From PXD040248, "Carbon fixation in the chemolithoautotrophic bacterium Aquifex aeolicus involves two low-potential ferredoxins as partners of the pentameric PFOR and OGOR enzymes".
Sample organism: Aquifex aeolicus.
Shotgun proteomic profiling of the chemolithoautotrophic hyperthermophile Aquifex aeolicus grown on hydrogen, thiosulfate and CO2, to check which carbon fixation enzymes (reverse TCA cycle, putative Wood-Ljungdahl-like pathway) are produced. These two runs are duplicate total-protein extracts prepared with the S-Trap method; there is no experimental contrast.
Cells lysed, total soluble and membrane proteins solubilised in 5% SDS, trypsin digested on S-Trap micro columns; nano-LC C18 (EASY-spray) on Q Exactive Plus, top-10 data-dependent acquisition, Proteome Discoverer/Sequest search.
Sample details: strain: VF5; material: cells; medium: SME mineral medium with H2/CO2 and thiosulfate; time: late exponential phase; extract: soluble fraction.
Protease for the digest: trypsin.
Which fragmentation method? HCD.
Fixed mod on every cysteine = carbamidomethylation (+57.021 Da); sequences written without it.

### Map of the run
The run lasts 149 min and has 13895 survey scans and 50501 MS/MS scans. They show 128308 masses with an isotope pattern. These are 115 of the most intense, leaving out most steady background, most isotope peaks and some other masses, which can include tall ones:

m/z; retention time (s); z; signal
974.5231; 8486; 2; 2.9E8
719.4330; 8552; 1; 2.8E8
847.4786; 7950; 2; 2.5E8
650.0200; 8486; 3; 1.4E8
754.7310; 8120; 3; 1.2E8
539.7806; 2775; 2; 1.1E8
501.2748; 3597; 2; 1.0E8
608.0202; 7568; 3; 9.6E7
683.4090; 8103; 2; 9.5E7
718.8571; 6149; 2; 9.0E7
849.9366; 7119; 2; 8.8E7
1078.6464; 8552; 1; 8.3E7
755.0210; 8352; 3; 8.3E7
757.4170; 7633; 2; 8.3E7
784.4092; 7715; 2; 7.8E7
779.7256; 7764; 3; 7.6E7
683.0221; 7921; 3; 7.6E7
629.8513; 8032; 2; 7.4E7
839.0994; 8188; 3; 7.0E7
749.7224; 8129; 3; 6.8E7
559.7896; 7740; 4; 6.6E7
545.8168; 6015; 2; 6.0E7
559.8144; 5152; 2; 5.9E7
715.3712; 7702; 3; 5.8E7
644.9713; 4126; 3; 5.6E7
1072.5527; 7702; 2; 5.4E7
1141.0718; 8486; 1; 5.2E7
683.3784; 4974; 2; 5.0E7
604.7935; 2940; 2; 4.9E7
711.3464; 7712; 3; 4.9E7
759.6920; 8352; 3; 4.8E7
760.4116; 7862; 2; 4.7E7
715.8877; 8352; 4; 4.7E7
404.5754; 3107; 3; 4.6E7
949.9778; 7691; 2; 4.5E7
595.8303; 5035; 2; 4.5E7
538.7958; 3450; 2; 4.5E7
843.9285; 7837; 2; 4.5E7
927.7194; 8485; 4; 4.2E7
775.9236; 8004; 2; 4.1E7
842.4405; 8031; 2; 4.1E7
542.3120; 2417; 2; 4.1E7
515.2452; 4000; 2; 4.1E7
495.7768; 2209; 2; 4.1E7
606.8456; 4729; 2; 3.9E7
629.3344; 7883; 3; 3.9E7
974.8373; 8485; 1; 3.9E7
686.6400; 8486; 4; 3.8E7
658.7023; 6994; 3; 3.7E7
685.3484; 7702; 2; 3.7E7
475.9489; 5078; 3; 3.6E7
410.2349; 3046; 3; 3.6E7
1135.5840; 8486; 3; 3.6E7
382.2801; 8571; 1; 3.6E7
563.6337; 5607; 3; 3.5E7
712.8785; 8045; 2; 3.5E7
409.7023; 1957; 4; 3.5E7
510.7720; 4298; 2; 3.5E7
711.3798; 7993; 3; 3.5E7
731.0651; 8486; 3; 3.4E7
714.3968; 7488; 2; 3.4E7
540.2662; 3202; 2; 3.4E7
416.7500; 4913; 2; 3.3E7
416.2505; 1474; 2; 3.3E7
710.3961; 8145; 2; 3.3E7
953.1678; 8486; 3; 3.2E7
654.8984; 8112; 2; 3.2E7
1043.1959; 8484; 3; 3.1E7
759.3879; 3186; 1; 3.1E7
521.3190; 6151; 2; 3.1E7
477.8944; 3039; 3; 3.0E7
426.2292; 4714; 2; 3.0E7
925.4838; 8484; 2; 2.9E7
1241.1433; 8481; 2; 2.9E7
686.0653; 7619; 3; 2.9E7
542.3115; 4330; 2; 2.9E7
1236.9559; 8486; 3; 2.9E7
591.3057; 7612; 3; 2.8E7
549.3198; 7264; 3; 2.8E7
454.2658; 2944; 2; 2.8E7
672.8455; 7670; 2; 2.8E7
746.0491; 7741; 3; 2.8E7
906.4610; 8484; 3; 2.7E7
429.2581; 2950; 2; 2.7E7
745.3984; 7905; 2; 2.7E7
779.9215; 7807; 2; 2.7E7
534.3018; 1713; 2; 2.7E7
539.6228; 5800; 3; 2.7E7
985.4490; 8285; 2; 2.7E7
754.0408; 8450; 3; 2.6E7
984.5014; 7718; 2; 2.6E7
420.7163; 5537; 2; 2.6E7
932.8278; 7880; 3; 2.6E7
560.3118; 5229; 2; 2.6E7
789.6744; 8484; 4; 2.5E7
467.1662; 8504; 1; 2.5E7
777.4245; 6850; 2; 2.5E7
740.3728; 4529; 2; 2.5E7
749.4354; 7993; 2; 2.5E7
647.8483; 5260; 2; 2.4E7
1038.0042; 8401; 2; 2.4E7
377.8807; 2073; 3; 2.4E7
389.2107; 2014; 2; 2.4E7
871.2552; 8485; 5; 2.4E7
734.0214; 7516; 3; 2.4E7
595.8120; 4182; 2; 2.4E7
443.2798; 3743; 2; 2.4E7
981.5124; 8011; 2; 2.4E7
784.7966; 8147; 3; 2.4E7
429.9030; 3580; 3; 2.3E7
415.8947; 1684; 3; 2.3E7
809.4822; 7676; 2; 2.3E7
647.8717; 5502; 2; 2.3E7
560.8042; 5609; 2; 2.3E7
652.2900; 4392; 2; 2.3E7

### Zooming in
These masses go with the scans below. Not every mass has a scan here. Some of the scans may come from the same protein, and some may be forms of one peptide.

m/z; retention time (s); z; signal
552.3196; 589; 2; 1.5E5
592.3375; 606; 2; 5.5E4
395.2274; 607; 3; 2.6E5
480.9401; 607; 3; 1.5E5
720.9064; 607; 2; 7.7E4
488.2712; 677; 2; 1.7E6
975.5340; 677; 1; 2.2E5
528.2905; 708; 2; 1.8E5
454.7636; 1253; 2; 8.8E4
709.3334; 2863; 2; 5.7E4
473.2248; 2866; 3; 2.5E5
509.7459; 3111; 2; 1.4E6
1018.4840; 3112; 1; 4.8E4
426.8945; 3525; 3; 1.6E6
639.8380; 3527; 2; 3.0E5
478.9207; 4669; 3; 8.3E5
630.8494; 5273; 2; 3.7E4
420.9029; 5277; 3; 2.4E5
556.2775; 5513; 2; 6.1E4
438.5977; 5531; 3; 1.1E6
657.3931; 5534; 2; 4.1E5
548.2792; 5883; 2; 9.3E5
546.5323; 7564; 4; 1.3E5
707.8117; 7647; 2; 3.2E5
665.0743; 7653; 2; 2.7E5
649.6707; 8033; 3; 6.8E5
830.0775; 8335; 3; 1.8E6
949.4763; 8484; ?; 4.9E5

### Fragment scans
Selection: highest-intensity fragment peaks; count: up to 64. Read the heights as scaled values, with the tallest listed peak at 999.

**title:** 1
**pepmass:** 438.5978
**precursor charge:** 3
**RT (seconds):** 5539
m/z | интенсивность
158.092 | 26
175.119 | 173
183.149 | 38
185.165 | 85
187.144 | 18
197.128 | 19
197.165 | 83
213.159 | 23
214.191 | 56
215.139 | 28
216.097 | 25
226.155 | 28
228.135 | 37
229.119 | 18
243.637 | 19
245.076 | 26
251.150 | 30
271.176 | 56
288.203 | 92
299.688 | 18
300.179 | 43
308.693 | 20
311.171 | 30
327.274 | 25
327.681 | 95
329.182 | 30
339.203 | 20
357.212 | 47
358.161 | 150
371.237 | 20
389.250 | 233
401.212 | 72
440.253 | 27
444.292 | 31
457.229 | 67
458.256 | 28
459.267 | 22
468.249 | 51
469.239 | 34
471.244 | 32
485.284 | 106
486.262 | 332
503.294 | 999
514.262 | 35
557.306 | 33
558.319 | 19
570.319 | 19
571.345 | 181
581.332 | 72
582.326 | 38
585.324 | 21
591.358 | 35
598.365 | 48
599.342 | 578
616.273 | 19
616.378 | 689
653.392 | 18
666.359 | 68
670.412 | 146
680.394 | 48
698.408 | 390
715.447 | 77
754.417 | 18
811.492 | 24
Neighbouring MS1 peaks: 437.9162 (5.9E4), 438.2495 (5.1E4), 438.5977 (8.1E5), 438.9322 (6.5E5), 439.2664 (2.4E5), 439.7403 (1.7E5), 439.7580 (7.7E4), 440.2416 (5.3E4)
Interpretation: KIDELVINTIR
Conf.: 0.99
Peak assignments: 175.12 y1, 288.20 y2, 389.25 y3, 503.29 y4, 616.38 y5, 308.69 y5^2, 715.45 y6, 357.21 b3, 599.34 b5, 698.41 b6, 811.49 b7, 158.09 y1-NH3, 271.18 y2-NH3, 371.24 y3-H2O, 485.28 y4-H2O, 243.64 y4-NH3^2, 598.37 y5-H2O, 299.69 y5-H2O^2, 339.20 b3-H2O, 468.25 b4-H2O, 581.33 b5-H2O, 680.39 b6-H2O, 214.19 a2, 571.35 a5, 670.41 a6, 185.17 int. LV-CO, 187.14 int. TI-CO, 197.13 int. TI-H2O, 213.16 int. LV, 215.14 int. TI, 216.10 int. NT, 228.14 int. IN, 229.12 int. ID, 245.08 int. DE, 311.17 int. INT-H2O, 329.18 int. INT, 358.16 int. IDE, 457.23 int. DELV, 471.24 int. IDEL

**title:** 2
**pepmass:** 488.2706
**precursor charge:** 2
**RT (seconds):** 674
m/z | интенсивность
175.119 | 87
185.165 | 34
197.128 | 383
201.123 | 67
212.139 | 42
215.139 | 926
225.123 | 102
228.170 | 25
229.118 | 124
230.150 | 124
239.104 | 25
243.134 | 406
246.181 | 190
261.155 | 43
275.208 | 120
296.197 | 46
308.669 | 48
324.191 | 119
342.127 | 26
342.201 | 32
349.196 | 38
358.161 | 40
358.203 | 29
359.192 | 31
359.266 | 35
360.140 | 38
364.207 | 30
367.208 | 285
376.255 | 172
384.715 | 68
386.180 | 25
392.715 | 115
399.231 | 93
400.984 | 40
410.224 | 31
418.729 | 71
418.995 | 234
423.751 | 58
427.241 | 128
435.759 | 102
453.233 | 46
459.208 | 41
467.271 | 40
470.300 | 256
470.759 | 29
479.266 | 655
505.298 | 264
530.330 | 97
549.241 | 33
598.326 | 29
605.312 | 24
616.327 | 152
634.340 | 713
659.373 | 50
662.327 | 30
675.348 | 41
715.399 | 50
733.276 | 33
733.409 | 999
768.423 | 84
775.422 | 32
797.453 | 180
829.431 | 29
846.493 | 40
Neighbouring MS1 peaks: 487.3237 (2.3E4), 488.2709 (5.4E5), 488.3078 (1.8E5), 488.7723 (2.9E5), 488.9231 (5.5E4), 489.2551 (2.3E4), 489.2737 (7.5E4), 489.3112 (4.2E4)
Interpretation: EIVEETKK
Conf.: 0.99
Peak assignments: 275.21 y2, 376.26 y3, 505.30 y4, 634.34 y5, 733.41 y6, 367.21 y6^2, 846.49 y7, 423.75 y7^2, 243.13 b2, 342.20 b3, 829.43 b7, 616.33 y5-H2O, 308.67 y5-H2O^2, 715.40 y6-H2O, 358.20 y6-H2O^2, 225.12 b2-H2O, 324.19 b3-H2O, 453.23 b4-H2O, 215.14 a2, 479.27 prec-H2O^2, 201.12 int. VE-CO, 212.14 int. TK-H2O, 229.12 int. VE, 230.15 int. TK, 342.13 int. EET-H2O, 358.16 int. VEE, 359.19 int. ETK, 360.14 int. EET, 459.21 int. VEET

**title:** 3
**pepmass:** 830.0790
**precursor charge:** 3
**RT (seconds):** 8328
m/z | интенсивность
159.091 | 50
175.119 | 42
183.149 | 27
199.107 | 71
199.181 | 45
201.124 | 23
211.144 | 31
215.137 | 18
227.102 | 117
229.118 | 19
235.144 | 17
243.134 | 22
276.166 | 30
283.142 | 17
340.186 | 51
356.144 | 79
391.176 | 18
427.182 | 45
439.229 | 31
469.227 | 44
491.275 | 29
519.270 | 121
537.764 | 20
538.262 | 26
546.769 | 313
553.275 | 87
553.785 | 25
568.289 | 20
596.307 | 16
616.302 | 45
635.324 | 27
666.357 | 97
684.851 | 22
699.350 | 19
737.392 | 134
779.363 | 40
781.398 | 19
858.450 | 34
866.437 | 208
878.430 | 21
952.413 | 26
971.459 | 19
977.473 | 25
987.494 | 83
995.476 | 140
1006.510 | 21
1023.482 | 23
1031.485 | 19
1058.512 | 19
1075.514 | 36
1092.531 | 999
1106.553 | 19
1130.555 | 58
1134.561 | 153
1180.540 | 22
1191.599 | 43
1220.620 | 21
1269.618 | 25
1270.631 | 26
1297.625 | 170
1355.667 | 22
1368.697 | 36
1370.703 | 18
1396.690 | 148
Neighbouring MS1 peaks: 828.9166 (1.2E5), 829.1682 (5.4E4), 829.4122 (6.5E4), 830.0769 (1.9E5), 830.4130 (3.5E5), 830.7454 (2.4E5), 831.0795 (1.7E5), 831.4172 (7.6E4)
Interpretation: KFGWPLEEFYVPEEALNYTR
Conf.: 0.99
Peak assignments: 175.12 y1, 439.23 y3, 553.28 y4, 666.36 y5, 737.39 y6, 866.44 y7, 995.48 y8, 1092.53 y9, 546.77 y9^2, 1191.60 y10, 596.31 y10^2, 519.27 b4, 858.45 b7, 987.49 b8, 1134.56 b9, 1297.63 b10, 1396.69 b11, 977.47 y8-H2O, 1075.51 y9-NH3, 537.76 y9-H2O^2, 491.28 a4, 1368.70 a11, 183.15 int. PL-CO, 199.11 int. PE-CO, 211.14 int. PL, 215.14 int. LE-CO, 227.10 int. PE, 243.13 int. LE, 340.19 int. PLE, 356.14 int. PEE, 391.18 int. FGW, 427.18 int. PEEA, 469.23 int. PLEE, 779.36 int. PLEEFY, 159.09 immonium W, 538.26 y9-H2O^2 M+1

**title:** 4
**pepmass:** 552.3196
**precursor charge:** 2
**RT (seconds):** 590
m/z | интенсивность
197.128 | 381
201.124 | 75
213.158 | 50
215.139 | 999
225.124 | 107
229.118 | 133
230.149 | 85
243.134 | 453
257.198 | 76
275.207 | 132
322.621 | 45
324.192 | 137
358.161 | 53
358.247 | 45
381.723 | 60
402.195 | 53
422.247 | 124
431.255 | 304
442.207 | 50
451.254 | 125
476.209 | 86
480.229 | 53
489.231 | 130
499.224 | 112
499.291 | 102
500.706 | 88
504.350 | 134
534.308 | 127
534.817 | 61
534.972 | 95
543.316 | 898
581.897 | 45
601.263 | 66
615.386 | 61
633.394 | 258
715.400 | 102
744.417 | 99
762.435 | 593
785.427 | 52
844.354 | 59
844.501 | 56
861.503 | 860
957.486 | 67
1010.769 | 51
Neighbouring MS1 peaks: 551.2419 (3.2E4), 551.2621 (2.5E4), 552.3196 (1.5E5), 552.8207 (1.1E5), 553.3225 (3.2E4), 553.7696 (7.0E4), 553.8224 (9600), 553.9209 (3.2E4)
Relative to scan 2, the neutral mass is about 128.10 Da heavier. Recurring here: scan 2's b2 and y2. Moved by the same mass, divided by the ion's charge: scan 2's y3 to 504.35 (y4 here), y4 to 633.39 (y5 here), y5 to 762.44 (y6 here), y6 to 861.50 (y7 here), y6^2 to 431.26 (y7^2 here).
Interpretation: EIVEETKKK
Conf.: 0.99
Peak assignments: 275.21 y2, 504.35 y4, 633.39 y5, 762.44 y6, 381.72 y6^2, 861.50 y7, 431.26 y7^2, 243.13 b2, 257.20 y2-H2O, 615.39 y5-H2O, 744.42 y6-H2O, 422.25 y7-H2O^2, 225.12 b2-H2O, 324.19 b3-H2O, 215.14 a2, 543.32 prec-H2O^2, 201.12 int. VE-CO, 213.16 int. IV, 229.12 int. VE, 230.15 int. TK, 358.16 int. VEE, 358.25 int. TKK

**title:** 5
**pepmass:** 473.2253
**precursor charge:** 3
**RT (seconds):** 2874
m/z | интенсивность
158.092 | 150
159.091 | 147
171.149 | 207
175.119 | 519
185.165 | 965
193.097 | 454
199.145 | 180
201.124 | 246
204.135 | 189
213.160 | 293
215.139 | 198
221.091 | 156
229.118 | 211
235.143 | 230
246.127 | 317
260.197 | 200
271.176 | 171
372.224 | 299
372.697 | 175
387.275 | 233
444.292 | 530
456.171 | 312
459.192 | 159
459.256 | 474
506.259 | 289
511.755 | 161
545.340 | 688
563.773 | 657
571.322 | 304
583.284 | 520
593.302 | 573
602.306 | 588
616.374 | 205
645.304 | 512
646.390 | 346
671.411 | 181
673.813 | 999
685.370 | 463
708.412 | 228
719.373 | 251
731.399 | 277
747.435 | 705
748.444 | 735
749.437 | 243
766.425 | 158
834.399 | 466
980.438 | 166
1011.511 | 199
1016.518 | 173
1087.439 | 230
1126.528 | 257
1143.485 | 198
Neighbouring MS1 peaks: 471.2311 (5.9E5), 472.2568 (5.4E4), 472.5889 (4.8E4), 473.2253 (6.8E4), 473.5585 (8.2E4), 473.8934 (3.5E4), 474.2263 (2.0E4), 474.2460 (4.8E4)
Interpretation: AGYDTSDREYIK
Conf.: 0.99
Peak assignments: 260.20 y2, 1011.51 y8, 506.26 y8^2, 1126.53 y9, 563.77 y9^2, 645.30 y10^2, 673.81 y11^2

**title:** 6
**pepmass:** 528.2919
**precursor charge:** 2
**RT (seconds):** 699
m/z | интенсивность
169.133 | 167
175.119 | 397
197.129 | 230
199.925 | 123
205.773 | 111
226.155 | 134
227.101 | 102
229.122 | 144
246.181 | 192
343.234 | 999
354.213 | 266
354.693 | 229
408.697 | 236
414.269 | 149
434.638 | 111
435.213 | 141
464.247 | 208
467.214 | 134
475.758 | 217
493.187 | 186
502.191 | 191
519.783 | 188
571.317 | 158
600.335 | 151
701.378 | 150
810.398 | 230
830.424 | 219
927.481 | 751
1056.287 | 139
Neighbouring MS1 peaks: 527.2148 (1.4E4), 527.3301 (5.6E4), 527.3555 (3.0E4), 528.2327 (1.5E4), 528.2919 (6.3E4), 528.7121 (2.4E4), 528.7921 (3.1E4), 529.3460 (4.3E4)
Interpretation: KPETPQEVK
Conf.: 0.99
Peak assignments: 246.18 y2, 600.34 y5, 701.38 y6, 830.42 y7, 927.48 y8, 464.25 y8^2, 226.16 b2, 810.40 b7

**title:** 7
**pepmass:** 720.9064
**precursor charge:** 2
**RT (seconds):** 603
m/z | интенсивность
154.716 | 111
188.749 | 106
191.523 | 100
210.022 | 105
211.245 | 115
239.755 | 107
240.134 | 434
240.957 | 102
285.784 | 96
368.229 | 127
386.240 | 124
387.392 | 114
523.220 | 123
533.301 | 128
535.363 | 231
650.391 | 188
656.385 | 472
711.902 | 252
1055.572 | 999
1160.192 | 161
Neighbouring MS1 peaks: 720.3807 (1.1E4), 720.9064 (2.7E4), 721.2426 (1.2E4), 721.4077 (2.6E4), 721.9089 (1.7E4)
Interpretation: EKKPETPQEVKK
Conf.: 0.60
Peak assignments: 1055.57 y9, 656.39 y11^2, 386.24 b3, 240.13 b2-H2O, 368.23 b3-H2O, 711.90 prec-H2O^2

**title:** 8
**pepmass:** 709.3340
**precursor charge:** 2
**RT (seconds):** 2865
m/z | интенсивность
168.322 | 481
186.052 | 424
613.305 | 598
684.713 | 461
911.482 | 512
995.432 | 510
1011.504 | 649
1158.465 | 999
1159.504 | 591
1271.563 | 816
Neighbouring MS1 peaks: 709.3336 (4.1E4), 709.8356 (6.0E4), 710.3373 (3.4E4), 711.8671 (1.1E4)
Interpretation: AGYDTSDREYIK
Conf.: 0.90
Peak assignments: 1011.50 y8, 1158.47 b10, 1271.56 b11

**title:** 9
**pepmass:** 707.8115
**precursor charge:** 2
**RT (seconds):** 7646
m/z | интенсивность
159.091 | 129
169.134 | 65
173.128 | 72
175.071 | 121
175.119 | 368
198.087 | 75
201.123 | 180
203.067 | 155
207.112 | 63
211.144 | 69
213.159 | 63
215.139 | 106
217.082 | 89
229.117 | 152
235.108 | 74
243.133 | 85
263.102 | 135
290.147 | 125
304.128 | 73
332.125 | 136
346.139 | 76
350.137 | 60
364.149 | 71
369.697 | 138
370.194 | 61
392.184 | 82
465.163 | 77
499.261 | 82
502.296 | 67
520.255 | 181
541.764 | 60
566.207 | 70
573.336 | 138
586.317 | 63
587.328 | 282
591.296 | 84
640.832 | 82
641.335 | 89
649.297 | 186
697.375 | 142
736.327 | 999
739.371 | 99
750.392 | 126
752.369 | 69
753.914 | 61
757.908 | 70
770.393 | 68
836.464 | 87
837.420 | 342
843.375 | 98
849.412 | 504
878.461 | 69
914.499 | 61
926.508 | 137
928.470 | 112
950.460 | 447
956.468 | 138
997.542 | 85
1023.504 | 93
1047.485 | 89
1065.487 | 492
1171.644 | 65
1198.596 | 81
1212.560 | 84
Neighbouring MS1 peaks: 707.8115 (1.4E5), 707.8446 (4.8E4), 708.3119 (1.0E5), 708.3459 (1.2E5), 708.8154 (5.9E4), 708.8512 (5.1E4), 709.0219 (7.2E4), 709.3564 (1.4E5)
Interpretation: DSFDTLSEMVDR
Conf.: 0.99
Peak assignments: 175.12 y1, 290.15 y2, 520.26 y4, 649.30 y5, 736.33 y6, 849.41 y7, 950.46 y8, 1065.49 y9, 1212.56 y10, 203.07 b2, 350.14 b3, 465.16 b4, 566.21 b5, 1047.49 y9-H2O, 332.13 b3-H2O, 175.07 a2, 173.13 int. LS-CO, 201.12 int. LS, 207.11 int. SF-CO, 215.14 int. TL, 217.08 int. DT, 235.11 int. SF, 263.10 int. FD, 346.14 int. FDT-H2O, 364.15 int. FDT

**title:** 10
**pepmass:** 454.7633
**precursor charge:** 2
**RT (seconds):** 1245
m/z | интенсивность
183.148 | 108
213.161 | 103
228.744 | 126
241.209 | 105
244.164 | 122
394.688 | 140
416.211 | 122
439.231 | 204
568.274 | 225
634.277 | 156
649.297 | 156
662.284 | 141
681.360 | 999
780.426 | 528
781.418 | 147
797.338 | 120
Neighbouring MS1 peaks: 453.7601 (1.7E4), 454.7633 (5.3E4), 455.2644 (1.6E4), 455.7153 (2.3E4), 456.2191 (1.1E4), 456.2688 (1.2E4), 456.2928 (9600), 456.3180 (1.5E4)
Interpretation: KVLEYTR
Conf.: 0.99
Peak assignments: 439.23 y3, 568.27 y4, 681.36 y5, 780.43 y6, 213.16 int. VL

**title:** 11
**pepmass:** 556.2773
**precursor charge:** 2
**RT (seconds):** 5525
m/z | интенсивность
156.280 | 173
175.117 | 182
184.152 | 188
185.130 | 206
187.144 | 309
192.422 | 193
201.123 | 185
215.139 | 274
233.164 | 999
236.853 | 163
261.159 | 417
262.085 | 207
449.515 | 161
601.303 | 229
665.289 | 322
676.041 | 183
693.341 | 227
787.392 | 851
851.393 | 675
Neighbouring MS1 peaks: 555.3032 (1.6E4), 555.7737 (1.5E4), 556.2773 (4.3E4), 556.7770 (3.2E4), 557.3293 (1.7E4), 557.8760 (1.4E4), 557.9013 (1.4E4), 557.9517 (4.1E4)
Interpretation: FLSVDM(ox)VER
Conf.: 0.90
Peak assignments: 175.12 y1, 665.29 y5, 851.39 y7, 261.16 b2, 787.39 y7-CH4SO, 233.16 a2, 201.12 int. LS

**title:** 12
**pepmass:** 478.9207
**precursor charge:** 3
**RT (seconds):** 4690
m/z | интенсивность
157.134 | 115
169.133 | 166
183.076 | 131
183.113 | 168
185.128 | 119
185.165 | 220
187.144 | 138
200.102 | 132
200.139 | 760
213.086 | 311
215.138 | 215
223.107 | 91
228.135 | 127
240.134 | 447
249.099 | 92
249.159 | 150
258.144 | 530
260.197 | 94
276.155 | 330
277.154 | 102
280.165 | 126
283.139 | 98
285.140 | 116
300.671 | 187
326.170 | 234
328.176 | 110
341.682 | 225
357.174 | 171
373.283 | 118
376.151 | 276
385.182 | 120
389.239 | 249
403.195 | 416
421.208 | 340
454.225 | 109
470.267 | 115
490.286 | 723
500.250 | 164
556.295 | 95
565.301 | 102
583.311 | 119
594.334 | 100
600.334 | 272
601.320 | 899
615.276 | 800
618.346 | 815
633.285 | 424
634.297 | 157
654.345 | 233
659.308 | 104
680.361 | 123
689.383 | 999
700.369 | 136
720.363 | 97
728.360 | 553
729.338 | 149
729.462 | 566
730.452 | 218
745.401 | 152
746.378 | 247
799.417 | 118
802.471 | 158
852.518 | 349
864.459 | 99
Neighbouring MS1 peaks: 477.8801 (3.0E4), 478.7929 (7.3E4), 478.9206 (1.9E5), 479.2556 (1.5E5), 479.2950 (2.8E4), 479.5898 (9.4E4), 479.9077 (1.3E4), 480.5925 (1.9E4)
Interpretation: EKYPDLAQTLEK
Conf.: 0.99
Peak assignments: 276.16 y2, 389.24 y3, 490.29 y4, 618.35 y5, 689.38 y6, 802.47 y7, 258.14 b2, 421.21 b3, 633.29 b5, 746.38 b6, 600.33 y5-H2O, 601.32 y5-NH3, 300.67 y5-H2O^2, 240.13 b2-H2O, 403.20 b3-H2O, 500.25 b4-H2O, 615.28 b5-H2O, 728.36 b6-H2O, 729.34 b6-NH3, 157.13 int. LA-CO, 185.13 int. LA, 187.14 int. TL-CO, 200.10 int. AQ, 213.09 int. PD, 215.14 int. TL, 326.17 int. PDL, 376.15 int. YPD

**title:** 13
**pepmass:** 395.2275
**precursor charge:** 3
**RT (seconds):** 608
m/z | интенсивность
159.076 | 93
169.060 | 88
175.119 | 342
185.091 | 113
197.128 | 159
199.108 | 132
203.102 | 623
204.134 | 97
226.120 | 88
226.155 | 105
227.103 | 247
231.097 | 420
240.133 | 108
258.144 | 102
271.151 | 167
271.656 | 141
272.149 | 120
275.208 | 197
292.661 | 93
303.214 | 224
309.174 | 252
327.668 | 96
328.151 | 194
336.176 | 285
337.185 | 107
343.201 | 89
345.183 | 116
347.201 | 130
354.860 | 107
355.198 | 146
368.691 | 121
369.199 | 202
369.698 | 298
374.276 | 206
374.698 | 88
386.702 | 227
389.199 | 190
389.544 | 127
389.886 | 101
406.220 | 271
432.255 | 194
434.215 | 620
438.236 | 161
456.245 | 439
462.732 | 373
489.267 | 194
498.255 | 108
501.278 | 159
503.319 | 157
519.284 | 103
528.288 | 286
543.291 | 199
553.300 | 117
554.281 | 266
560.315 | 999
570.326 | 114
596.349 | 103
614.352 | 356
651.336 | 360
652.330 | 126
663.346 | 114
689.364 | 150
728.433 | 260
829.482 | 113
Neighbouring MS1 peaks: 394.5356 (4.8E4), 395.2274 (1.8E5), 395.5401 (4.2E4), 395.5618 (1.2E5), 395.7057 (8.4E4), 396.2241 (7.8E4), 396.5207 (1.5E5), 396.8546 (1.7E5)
Relative to scan 6, this peptide measures about 128.09 Da heavier. Shared peaks include scan 6's b2. Moved by the same mass, divided by the ion's charge: scan 6's y2 to 374.28 (y3 here), y5 to 728.43 (y6 here), y6 to 829.48 (y7 here), y8^2 to 528.29 (y9^2 here).
Interpretation: KPETPQEVKK
Conf.: 0.99
Peak assignments: 275.21 y2, 374.28 y3, 503.32 y4, 728.43 y6, 829.48 y7, 528.29 y9^2, 226.16 b2, 355.20 b3, 456.25 b4, 553.30 b5, 519.28 b9^2, 614.35 y5-NH3, 337.19 b3-H2O, 438.24 b4-H2O, 663.35 b6-H2O, 328.15 int. PET
Likely also present: RNYPPGQHGR, charge 3, m/z 394.54; its peaks: 175.12 y1, 271.15 b2, 369.20 y3, 434.22 b3, 554.28 y5, 651.34 y6

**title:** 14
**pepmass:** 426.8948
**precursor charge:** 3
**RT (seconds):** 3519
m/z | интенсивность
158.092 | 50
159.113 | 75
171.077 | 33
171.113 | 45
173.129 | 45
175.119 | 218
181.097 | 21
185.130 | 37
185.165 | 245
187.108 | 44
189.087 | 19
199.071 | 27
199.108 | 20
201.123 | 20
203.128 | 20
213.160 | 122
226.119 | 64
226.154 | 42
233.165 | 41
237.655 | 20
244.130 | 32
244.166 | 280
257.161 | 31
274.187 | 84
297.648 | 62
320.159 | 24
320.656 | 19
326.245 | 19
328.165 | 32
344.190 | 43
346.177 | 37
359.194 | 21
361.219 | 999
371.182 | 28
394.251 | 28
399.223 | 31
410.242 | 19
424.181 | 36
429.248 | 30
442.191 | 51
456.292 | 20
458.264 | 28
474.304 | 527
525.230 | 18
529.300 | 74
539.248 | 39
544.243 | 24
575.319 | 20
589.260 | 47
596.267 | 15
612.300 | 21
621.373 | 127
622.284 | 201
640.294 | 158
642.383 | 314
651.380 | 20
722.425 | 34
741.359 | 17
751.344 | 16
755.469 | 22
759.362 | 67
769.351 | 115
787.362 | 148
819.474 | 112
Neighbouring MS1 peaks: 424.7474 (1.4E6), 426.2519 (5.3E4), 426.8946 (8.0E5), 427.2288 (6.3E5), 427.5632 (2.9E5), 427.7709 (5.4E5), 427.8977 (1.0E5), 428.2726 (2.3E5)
Interpretation: ESDKPTFISVR
Conf.: 0.99
Peak assignments: 175.12 y1, 274.19 y2, 361.22 y3, 474.30 y4, 237.66 y4^2, 621.37 y5, 722.43 y6, 819.47 y7, 410.24 y7^2, 575.32 y10^2, 158.09 y1-NH3, 257.16 y2-NH3, 344.19 y3-NH3, 456.29 y4-H2O, 199.07 b2-H2O, 442.19 b4-H2O, 539.25 b5-H2O, 640.29 b6-H2O, 787.36 b7-H2O, 189.09 a2, 159.11 int. SV-CO, 171.11 int. PT-CO, 173.13 int. IS-CO, 181.10 int. PT-H2O, 187.11 int. SV, 199.11 int. PT, 201.12 int. IS, 226.15 int. KP, 244.13 int. DK, 328.17 int. PTF-H2O, 346.18 int. PTF
Likely also present: VIIAVDPK, charge 2, m/z 427.77; its peaks: 213.16 b2, 244.17 y2, 326.25 b3, 359.19 y3, 458.26 y4, 529.30 y5, 642.38 y6, 755.47 y7

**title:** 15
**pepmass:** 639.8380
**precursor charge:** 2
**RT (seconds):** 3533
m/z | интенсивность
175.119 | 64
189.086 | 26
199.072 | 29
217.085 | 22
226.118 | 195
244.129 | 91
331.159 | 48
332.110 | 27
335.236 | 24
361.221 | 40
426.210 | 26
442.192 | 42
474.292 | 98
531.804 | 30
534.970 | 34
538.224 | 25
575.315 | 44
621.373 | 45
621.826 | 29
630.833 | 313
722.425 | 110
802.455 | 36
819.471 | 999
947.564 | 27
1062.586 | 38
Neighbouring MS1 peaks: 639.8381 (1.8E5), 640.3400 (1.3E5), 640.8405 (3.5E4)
The same neutral mass as scan 14, in a different charge state and at about the same time. Recurring here: scan 14's y1, y3, y5, y6, y7 and y10^2.
Interpretation: ESDKPTFISVR
Conf.: 0.99
Peak assignments: 175.12 y1, 361.22 y3, 621.37 y5, 722.43 y6, 819.47 y7, 947.56 y8, 474.29 y8^2, 1062.59 y9, 531.80 y9^2, 575.32 y10^2, 217.09 b2, 332.11 b3, 802.46 y7-NH3, 199.07 b2-H2O, 442.19 b4-H2O, 189.09 a2, 630.83 prec-H2O^2, 244.13 int. DK

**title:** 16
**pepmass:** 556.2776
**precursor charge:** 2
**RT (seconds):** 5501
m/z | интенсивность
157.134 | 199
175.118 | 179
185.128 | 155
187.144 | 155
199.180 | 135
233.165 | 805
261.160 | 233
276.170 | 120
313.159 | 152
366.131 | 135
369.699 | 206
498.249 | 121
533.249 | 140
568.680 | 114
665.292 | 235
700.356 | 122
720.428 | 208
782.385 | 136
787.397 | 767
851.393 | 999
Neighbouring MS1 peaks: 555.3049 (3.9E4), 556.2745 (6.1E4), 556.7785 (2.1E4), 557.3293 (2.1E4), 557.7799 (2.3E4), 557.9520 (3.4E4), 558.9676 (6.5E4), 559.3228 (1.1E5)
Same precursor as scan 11 and at about the same time. The peaks in common include that scan's b2, y1, y5 and y7.
Interpretation: FLSVDM(ox)VER
Conf.: 0.90
Peak assignments: 175.12 y1, 665.29 y5, 851.39 y7, 261.16 b2, 533.25 y4-NH3, 787.40 y7-CH4SO, 233.17 a2

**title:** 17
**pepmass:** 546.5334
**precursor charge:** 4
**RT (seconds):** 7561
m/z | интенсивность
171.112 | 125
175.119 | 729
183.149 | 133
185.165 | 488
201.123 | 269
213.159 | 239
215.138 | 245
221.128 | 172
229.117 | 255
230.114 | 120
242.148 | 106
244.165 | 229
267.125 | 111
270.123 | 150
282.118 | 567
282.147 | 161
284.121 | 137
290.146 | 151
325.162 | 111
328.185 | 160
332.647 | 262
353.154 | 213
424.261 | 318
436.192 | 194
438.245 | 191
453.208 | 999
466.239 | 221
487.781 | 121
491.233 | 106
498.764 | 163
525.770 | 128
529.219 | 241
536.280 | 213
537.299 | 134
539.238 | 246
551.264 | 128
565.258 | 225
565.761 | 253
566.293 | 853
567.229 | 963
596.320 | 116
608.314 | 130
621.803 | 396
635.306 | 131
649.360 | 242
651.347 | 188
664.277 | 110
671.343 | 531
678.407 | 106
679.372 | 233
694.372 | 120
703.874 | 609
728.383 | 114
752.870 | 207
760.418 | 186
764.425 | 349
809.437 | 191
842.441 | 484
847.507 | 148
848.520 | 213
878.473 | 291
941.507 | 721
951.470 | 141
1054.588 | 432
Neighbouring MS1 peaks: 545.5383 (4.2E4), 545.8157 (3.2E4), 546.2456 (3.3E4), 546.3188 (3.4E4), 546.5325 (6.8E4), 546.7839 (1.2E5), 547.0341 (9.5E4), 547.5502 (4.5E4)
Interpretation: SGHPGMPLGASHIVYLLYDR
Conf.: 0.99
Peak assignments: 175.12 y1, 290.15 y2, 453.21 y3, 566.29 y4, 679.37 y5, 842.44 y6, 941.51 y7, 1054.59 y8, 596.32 y9^2, 703.87 y12^2, 760.42 y13^2, 282.12 b3, 436.19 b5, 567.23 b6, 284.12 b6^2, 664.28 b7, 332.65 b7^2, 565.26 b12^2, 621.80 b13^2, 671.34 b14^2, 752.87 b15^2, 539.24 a6, 171.11 int. LG, 185.17 int. IV-CO, 213.16 int. IV, 242.15 int. LGA, 353.15 int. GASH, 565.76 b12^2 M+1

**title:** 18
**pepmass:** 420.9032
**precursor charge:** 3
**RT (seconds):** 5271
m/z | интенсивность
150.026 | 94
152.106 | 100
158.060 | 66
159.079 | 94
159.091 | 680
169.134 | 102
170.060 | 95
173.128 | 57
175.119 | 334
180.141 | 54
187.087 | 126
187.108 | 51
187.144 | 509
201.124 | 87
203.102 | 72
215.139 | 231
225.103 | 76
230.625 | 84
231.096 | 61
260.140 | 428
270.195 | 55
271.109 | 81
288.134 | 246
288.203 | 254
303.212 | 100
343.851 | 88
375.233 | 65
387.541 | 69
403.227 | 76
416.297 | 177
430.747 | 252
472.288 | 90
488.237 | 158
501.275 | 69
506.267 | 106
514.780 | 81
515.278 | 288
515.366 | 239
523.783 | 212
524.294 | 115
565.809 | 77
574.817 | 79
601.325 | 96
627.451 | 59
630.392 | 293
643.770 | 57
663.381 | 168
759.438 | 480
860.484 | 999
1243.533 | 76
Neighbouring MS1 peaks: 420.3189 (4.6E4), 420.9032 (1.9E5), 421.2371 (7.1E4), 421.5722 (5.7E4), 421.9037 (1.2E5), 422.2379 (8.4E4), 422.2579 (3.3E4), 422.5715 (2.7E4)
Interpretation: LTWTEDVLKR
Conf.: 0.99
Peak assignments: 175.12 y1, 303.21 y2, 416.30 y3, 515.37 y4, 630.39 y5, 759.44 y6, 860.48 y7, 430.75 y7^2, 523.78 y8^2, 215.14 b2, 514.78 y8-H2O^2, 187.14 a2, 203.10 int. TE-CO, 231.10 int. TE, 260.14 int. TW-CO, 288.13 int. TW, 159.09 immonium W

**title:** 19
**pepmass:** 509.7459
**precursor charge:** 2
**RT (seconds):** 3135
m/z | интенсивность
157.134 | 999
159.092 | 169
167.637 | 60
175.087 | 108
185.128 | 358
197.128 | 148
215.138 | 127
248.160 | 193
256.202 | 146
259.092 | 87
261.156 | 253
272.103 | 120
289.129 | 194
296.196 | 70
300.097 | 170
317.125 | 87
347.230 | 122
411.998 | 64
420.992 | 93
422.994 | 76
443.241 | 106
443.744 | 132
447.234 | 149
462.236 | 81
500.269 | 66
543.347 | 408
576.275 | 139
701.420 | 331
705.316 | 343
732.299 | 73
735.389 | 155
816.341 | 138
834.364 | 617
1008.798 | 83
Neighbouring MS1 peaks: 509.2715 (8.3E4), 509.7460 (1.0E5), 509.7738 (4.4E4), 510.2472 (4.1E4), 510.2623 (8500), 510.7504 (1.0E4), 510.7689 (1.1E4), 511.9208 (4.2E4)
Interpretation: ALEEEWNK
Conf.: 0.99
Peak assignments: 261.16 y2, 447.23 y3, 576.28 y4, 705.32 y5, 834.36 y6, 185.13 b2, 816.34 y6-H2O, 157.13 a2, 259.09 int. EE, 159.09 immonium W

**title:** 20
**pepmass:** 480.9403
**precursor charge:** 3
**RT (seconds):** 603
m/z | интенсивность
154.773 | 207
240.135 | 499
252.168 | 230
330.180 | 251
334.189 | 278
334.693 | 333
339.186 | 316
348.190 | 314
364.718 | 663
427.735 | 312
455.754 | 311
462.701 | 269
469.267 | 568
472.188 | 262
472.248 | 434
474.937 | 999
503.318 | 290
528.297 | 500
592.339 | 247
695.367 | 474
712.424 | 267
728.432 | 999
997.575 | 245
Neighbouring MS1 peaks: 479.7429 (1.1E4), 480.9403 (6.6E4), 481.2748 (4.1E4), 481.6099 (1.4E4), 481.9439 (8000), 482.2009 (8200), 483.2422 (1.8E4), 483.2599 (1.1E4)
Relative to scan 13, this peptide measures about 257.14 Da heavier. The peaks in common include scan 13's y4, y6 and y9^2.
Interpretation: EKKPETPQEVKK
Conf.: 0.90
Peak assignments: 503.32 y4, 728.43 y6, 364.72 y6^2, 528.30 y9^2, 592.34 y10^2, 240.14 b2-H2O, 695.37 b6-H2O, 348.19 b6-H2O^2, 474.94 prec-H2O^3

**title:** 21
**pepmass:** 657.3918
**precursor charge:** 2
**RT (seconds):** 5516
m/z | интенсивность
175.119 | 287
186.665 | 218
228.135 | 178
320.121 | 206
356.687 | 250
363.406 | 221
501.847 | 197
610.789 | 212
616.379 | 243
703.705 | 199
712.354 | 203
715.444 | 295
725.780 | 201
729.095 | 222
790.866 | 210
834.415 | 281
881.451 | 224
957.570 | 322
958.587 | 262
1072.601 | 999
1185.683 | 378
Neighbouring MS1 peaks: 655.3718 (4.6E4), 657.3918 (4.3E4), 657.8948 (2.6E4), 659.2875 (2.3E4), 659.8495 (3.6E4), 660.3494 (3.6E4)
The same neutral mass as scan 1, in a different charge state and at about the same time. The peaks in common include scan 1's y1, y5 and y6.
Interpretation: KIDELVINTIR
Conf.: 0.99
Peak assignments: 175.12 y1, 616.38 y5, 715.44 y6, 957.57 y8, 1072.60 y9, 1185.68 y10, 228.14 int. IN

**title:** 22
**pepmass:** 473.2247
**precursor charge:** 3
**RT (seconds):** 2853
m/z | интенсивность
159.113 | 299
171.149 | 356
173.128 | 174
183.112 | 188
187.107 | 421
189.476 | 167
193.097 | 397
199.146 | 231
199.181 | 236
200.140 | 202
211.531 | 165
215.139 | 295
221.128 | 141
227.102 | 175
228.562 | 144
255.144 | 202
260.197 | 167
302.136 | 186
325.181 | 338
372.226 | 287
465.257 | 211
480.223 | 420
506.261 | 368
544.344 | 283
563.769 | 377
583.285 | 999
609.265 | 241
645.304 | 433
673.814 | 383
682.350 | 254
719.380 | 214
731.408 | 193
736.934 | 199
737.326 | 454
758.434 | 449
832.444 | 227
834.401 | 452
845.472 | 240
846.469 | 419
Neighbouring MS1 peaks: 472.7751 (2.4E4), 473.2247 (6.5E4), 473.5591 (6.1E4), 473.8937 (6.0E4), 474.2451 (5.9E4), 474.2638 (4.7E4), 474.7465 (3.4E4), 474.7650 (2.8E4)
The same precursor as scan 5 and at about the same time. The peaks in common include that scan's y2, y8^2, y9^2, y10^2 and y11^2.
Interpretation: AGYDTSDREYIK
Conf.: 0.90
Peak assignments: 260.20 y2, 506.26 y8^2, 563.77 y9^2, 645.30 y10^2, 673.81 y11^2

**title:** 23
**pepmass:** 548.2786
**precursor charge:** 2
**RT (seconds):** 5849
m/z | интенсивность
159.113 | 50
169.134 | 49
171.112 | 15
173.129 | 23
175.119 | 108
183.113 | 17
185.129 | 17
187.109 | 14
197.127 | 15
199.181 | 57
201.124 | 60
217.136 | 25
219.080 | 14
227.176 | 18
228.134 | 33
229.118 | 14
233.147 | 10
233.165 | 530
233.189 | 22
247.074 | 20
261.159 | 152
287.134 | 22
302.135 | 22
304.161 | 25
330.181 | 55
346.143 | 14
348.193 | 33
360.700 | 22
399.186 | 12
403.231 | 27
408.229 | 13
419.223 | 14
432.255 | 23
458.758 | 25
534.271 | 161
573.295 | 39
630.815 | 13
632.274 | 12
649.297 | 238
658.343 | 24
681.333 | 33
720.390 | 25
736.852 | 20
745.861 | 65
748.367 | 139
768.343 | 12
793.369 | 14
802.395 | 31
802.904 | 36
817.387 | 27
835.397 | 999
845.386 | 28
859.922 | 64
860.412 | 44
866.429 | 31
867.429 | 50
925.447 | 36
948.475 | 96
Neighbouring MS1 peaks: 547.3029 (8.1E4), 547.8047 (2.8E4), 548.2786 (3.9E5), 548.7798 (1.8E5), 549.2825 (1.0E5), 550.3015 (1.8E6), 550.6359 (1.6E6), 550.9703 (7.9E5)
Relative to scan 11, the neutral mass is about 16.00 Da lighter. The peaks in common include scan 11's b2 and y1. Moved by the same mass: scan 11's y5 to 649.30, y7 to 835.40.
Interpretation: FLSVDMVER
Conf.: 0.99
Peak assignments: 175.12 y1, 304.16 y2, 403.23 y3, 534.27 y4, 649.30 y5, 748.37 y6, 835.40 y7, 948.48 y8, 261.16 b2, 348.19 b3, 287.13 y2-NH3, 632.27 y5-NH3, 817.39 y7-H2O, 330.18 b3-H2O, 233.17 a2, 159.11 int. SV-CO, 173.13 int. LS-CO, 183.11 int. LS-H2O, 187.11 int. SV, 201.12 int. LS, 219.08 int. DM-CO, 229.12 int. VE, 247.07 int. DM, 302.14 int. SVD, 346.14 int. VDM

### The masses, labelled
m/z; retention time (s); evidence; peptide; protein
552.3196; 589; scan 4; EIVEETKKK; tkt
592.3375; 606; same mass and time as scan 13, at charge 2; KPETPQEVKK; gltX
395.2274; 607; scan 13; KPETPQEVKK; gltX
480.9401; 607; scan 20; EKKPETPQEVKK; gltX
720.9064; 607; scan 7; EKKPETPQEVKK (uncertain); gltX, if the peptide is right
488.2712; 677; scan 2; EIVEETKK; tkt
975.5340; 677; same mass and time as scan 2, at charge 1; EIVEETKK; tkt
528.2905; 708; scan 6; KPETPQEVK; gltX
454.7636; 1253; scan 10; KVLEYTR; gltX
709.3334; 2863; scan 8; AGYDTSDREYIK; gltX
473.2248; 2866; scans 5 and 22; AGYDTSDREYIK; gltX
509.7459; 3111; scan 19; ALEEEWNK; tkt
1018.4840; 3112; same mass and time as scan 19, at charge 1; ALEEEWNK; tkt
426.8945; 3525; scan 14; ESDKPTFISVR; tkt
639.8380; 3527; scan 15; ESDKPTFISVR; tkt
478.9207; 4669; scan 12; EKYPDLAQTLEK; tkt
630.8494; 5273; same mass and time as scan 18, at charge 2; LTWTEDVLKR; tkt
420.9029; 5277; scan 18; LTWTEDVLKR; tkt
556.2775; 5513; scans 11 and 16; FLSVDM(ox)VER; tkt
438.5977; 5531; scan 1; KIDELVINTIR; tkt
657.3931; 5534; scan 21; KIDELVINTIR; tkt
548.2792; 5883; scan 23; FLSVDMVER; tkt
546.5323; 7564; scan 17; SGHPGMPLGASHIVYLLYDR; tkt
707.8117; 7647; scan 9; DSFDTLSEMVDR; gltX
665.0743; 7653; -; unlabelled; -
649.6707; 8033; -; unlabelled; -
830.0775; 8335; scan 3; KFGWPLEEFYVPEEALNYTR; tkt
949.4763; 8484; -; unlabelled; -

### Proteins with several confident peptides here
- Scans 1, 2, 3, 4, 11, 12, 14, 15, 16, 17, 18, 19, 21 and 23: 10 peptides of Transketolase (tkt, O67642). These scans cover residues 32-51, 54-73, 225-234, 263-273, 296-323, 331-338 and 345-356 of its 689 residues.
- Scans 5, 6, 8, 9, 10, 13, 20 and 22: 6 peptides of Glutamate--tRNA ligase (gltX, O67271). These scans cover residues 338-368 and 405-416 of its 473 residues. Scan 7 may belong here too.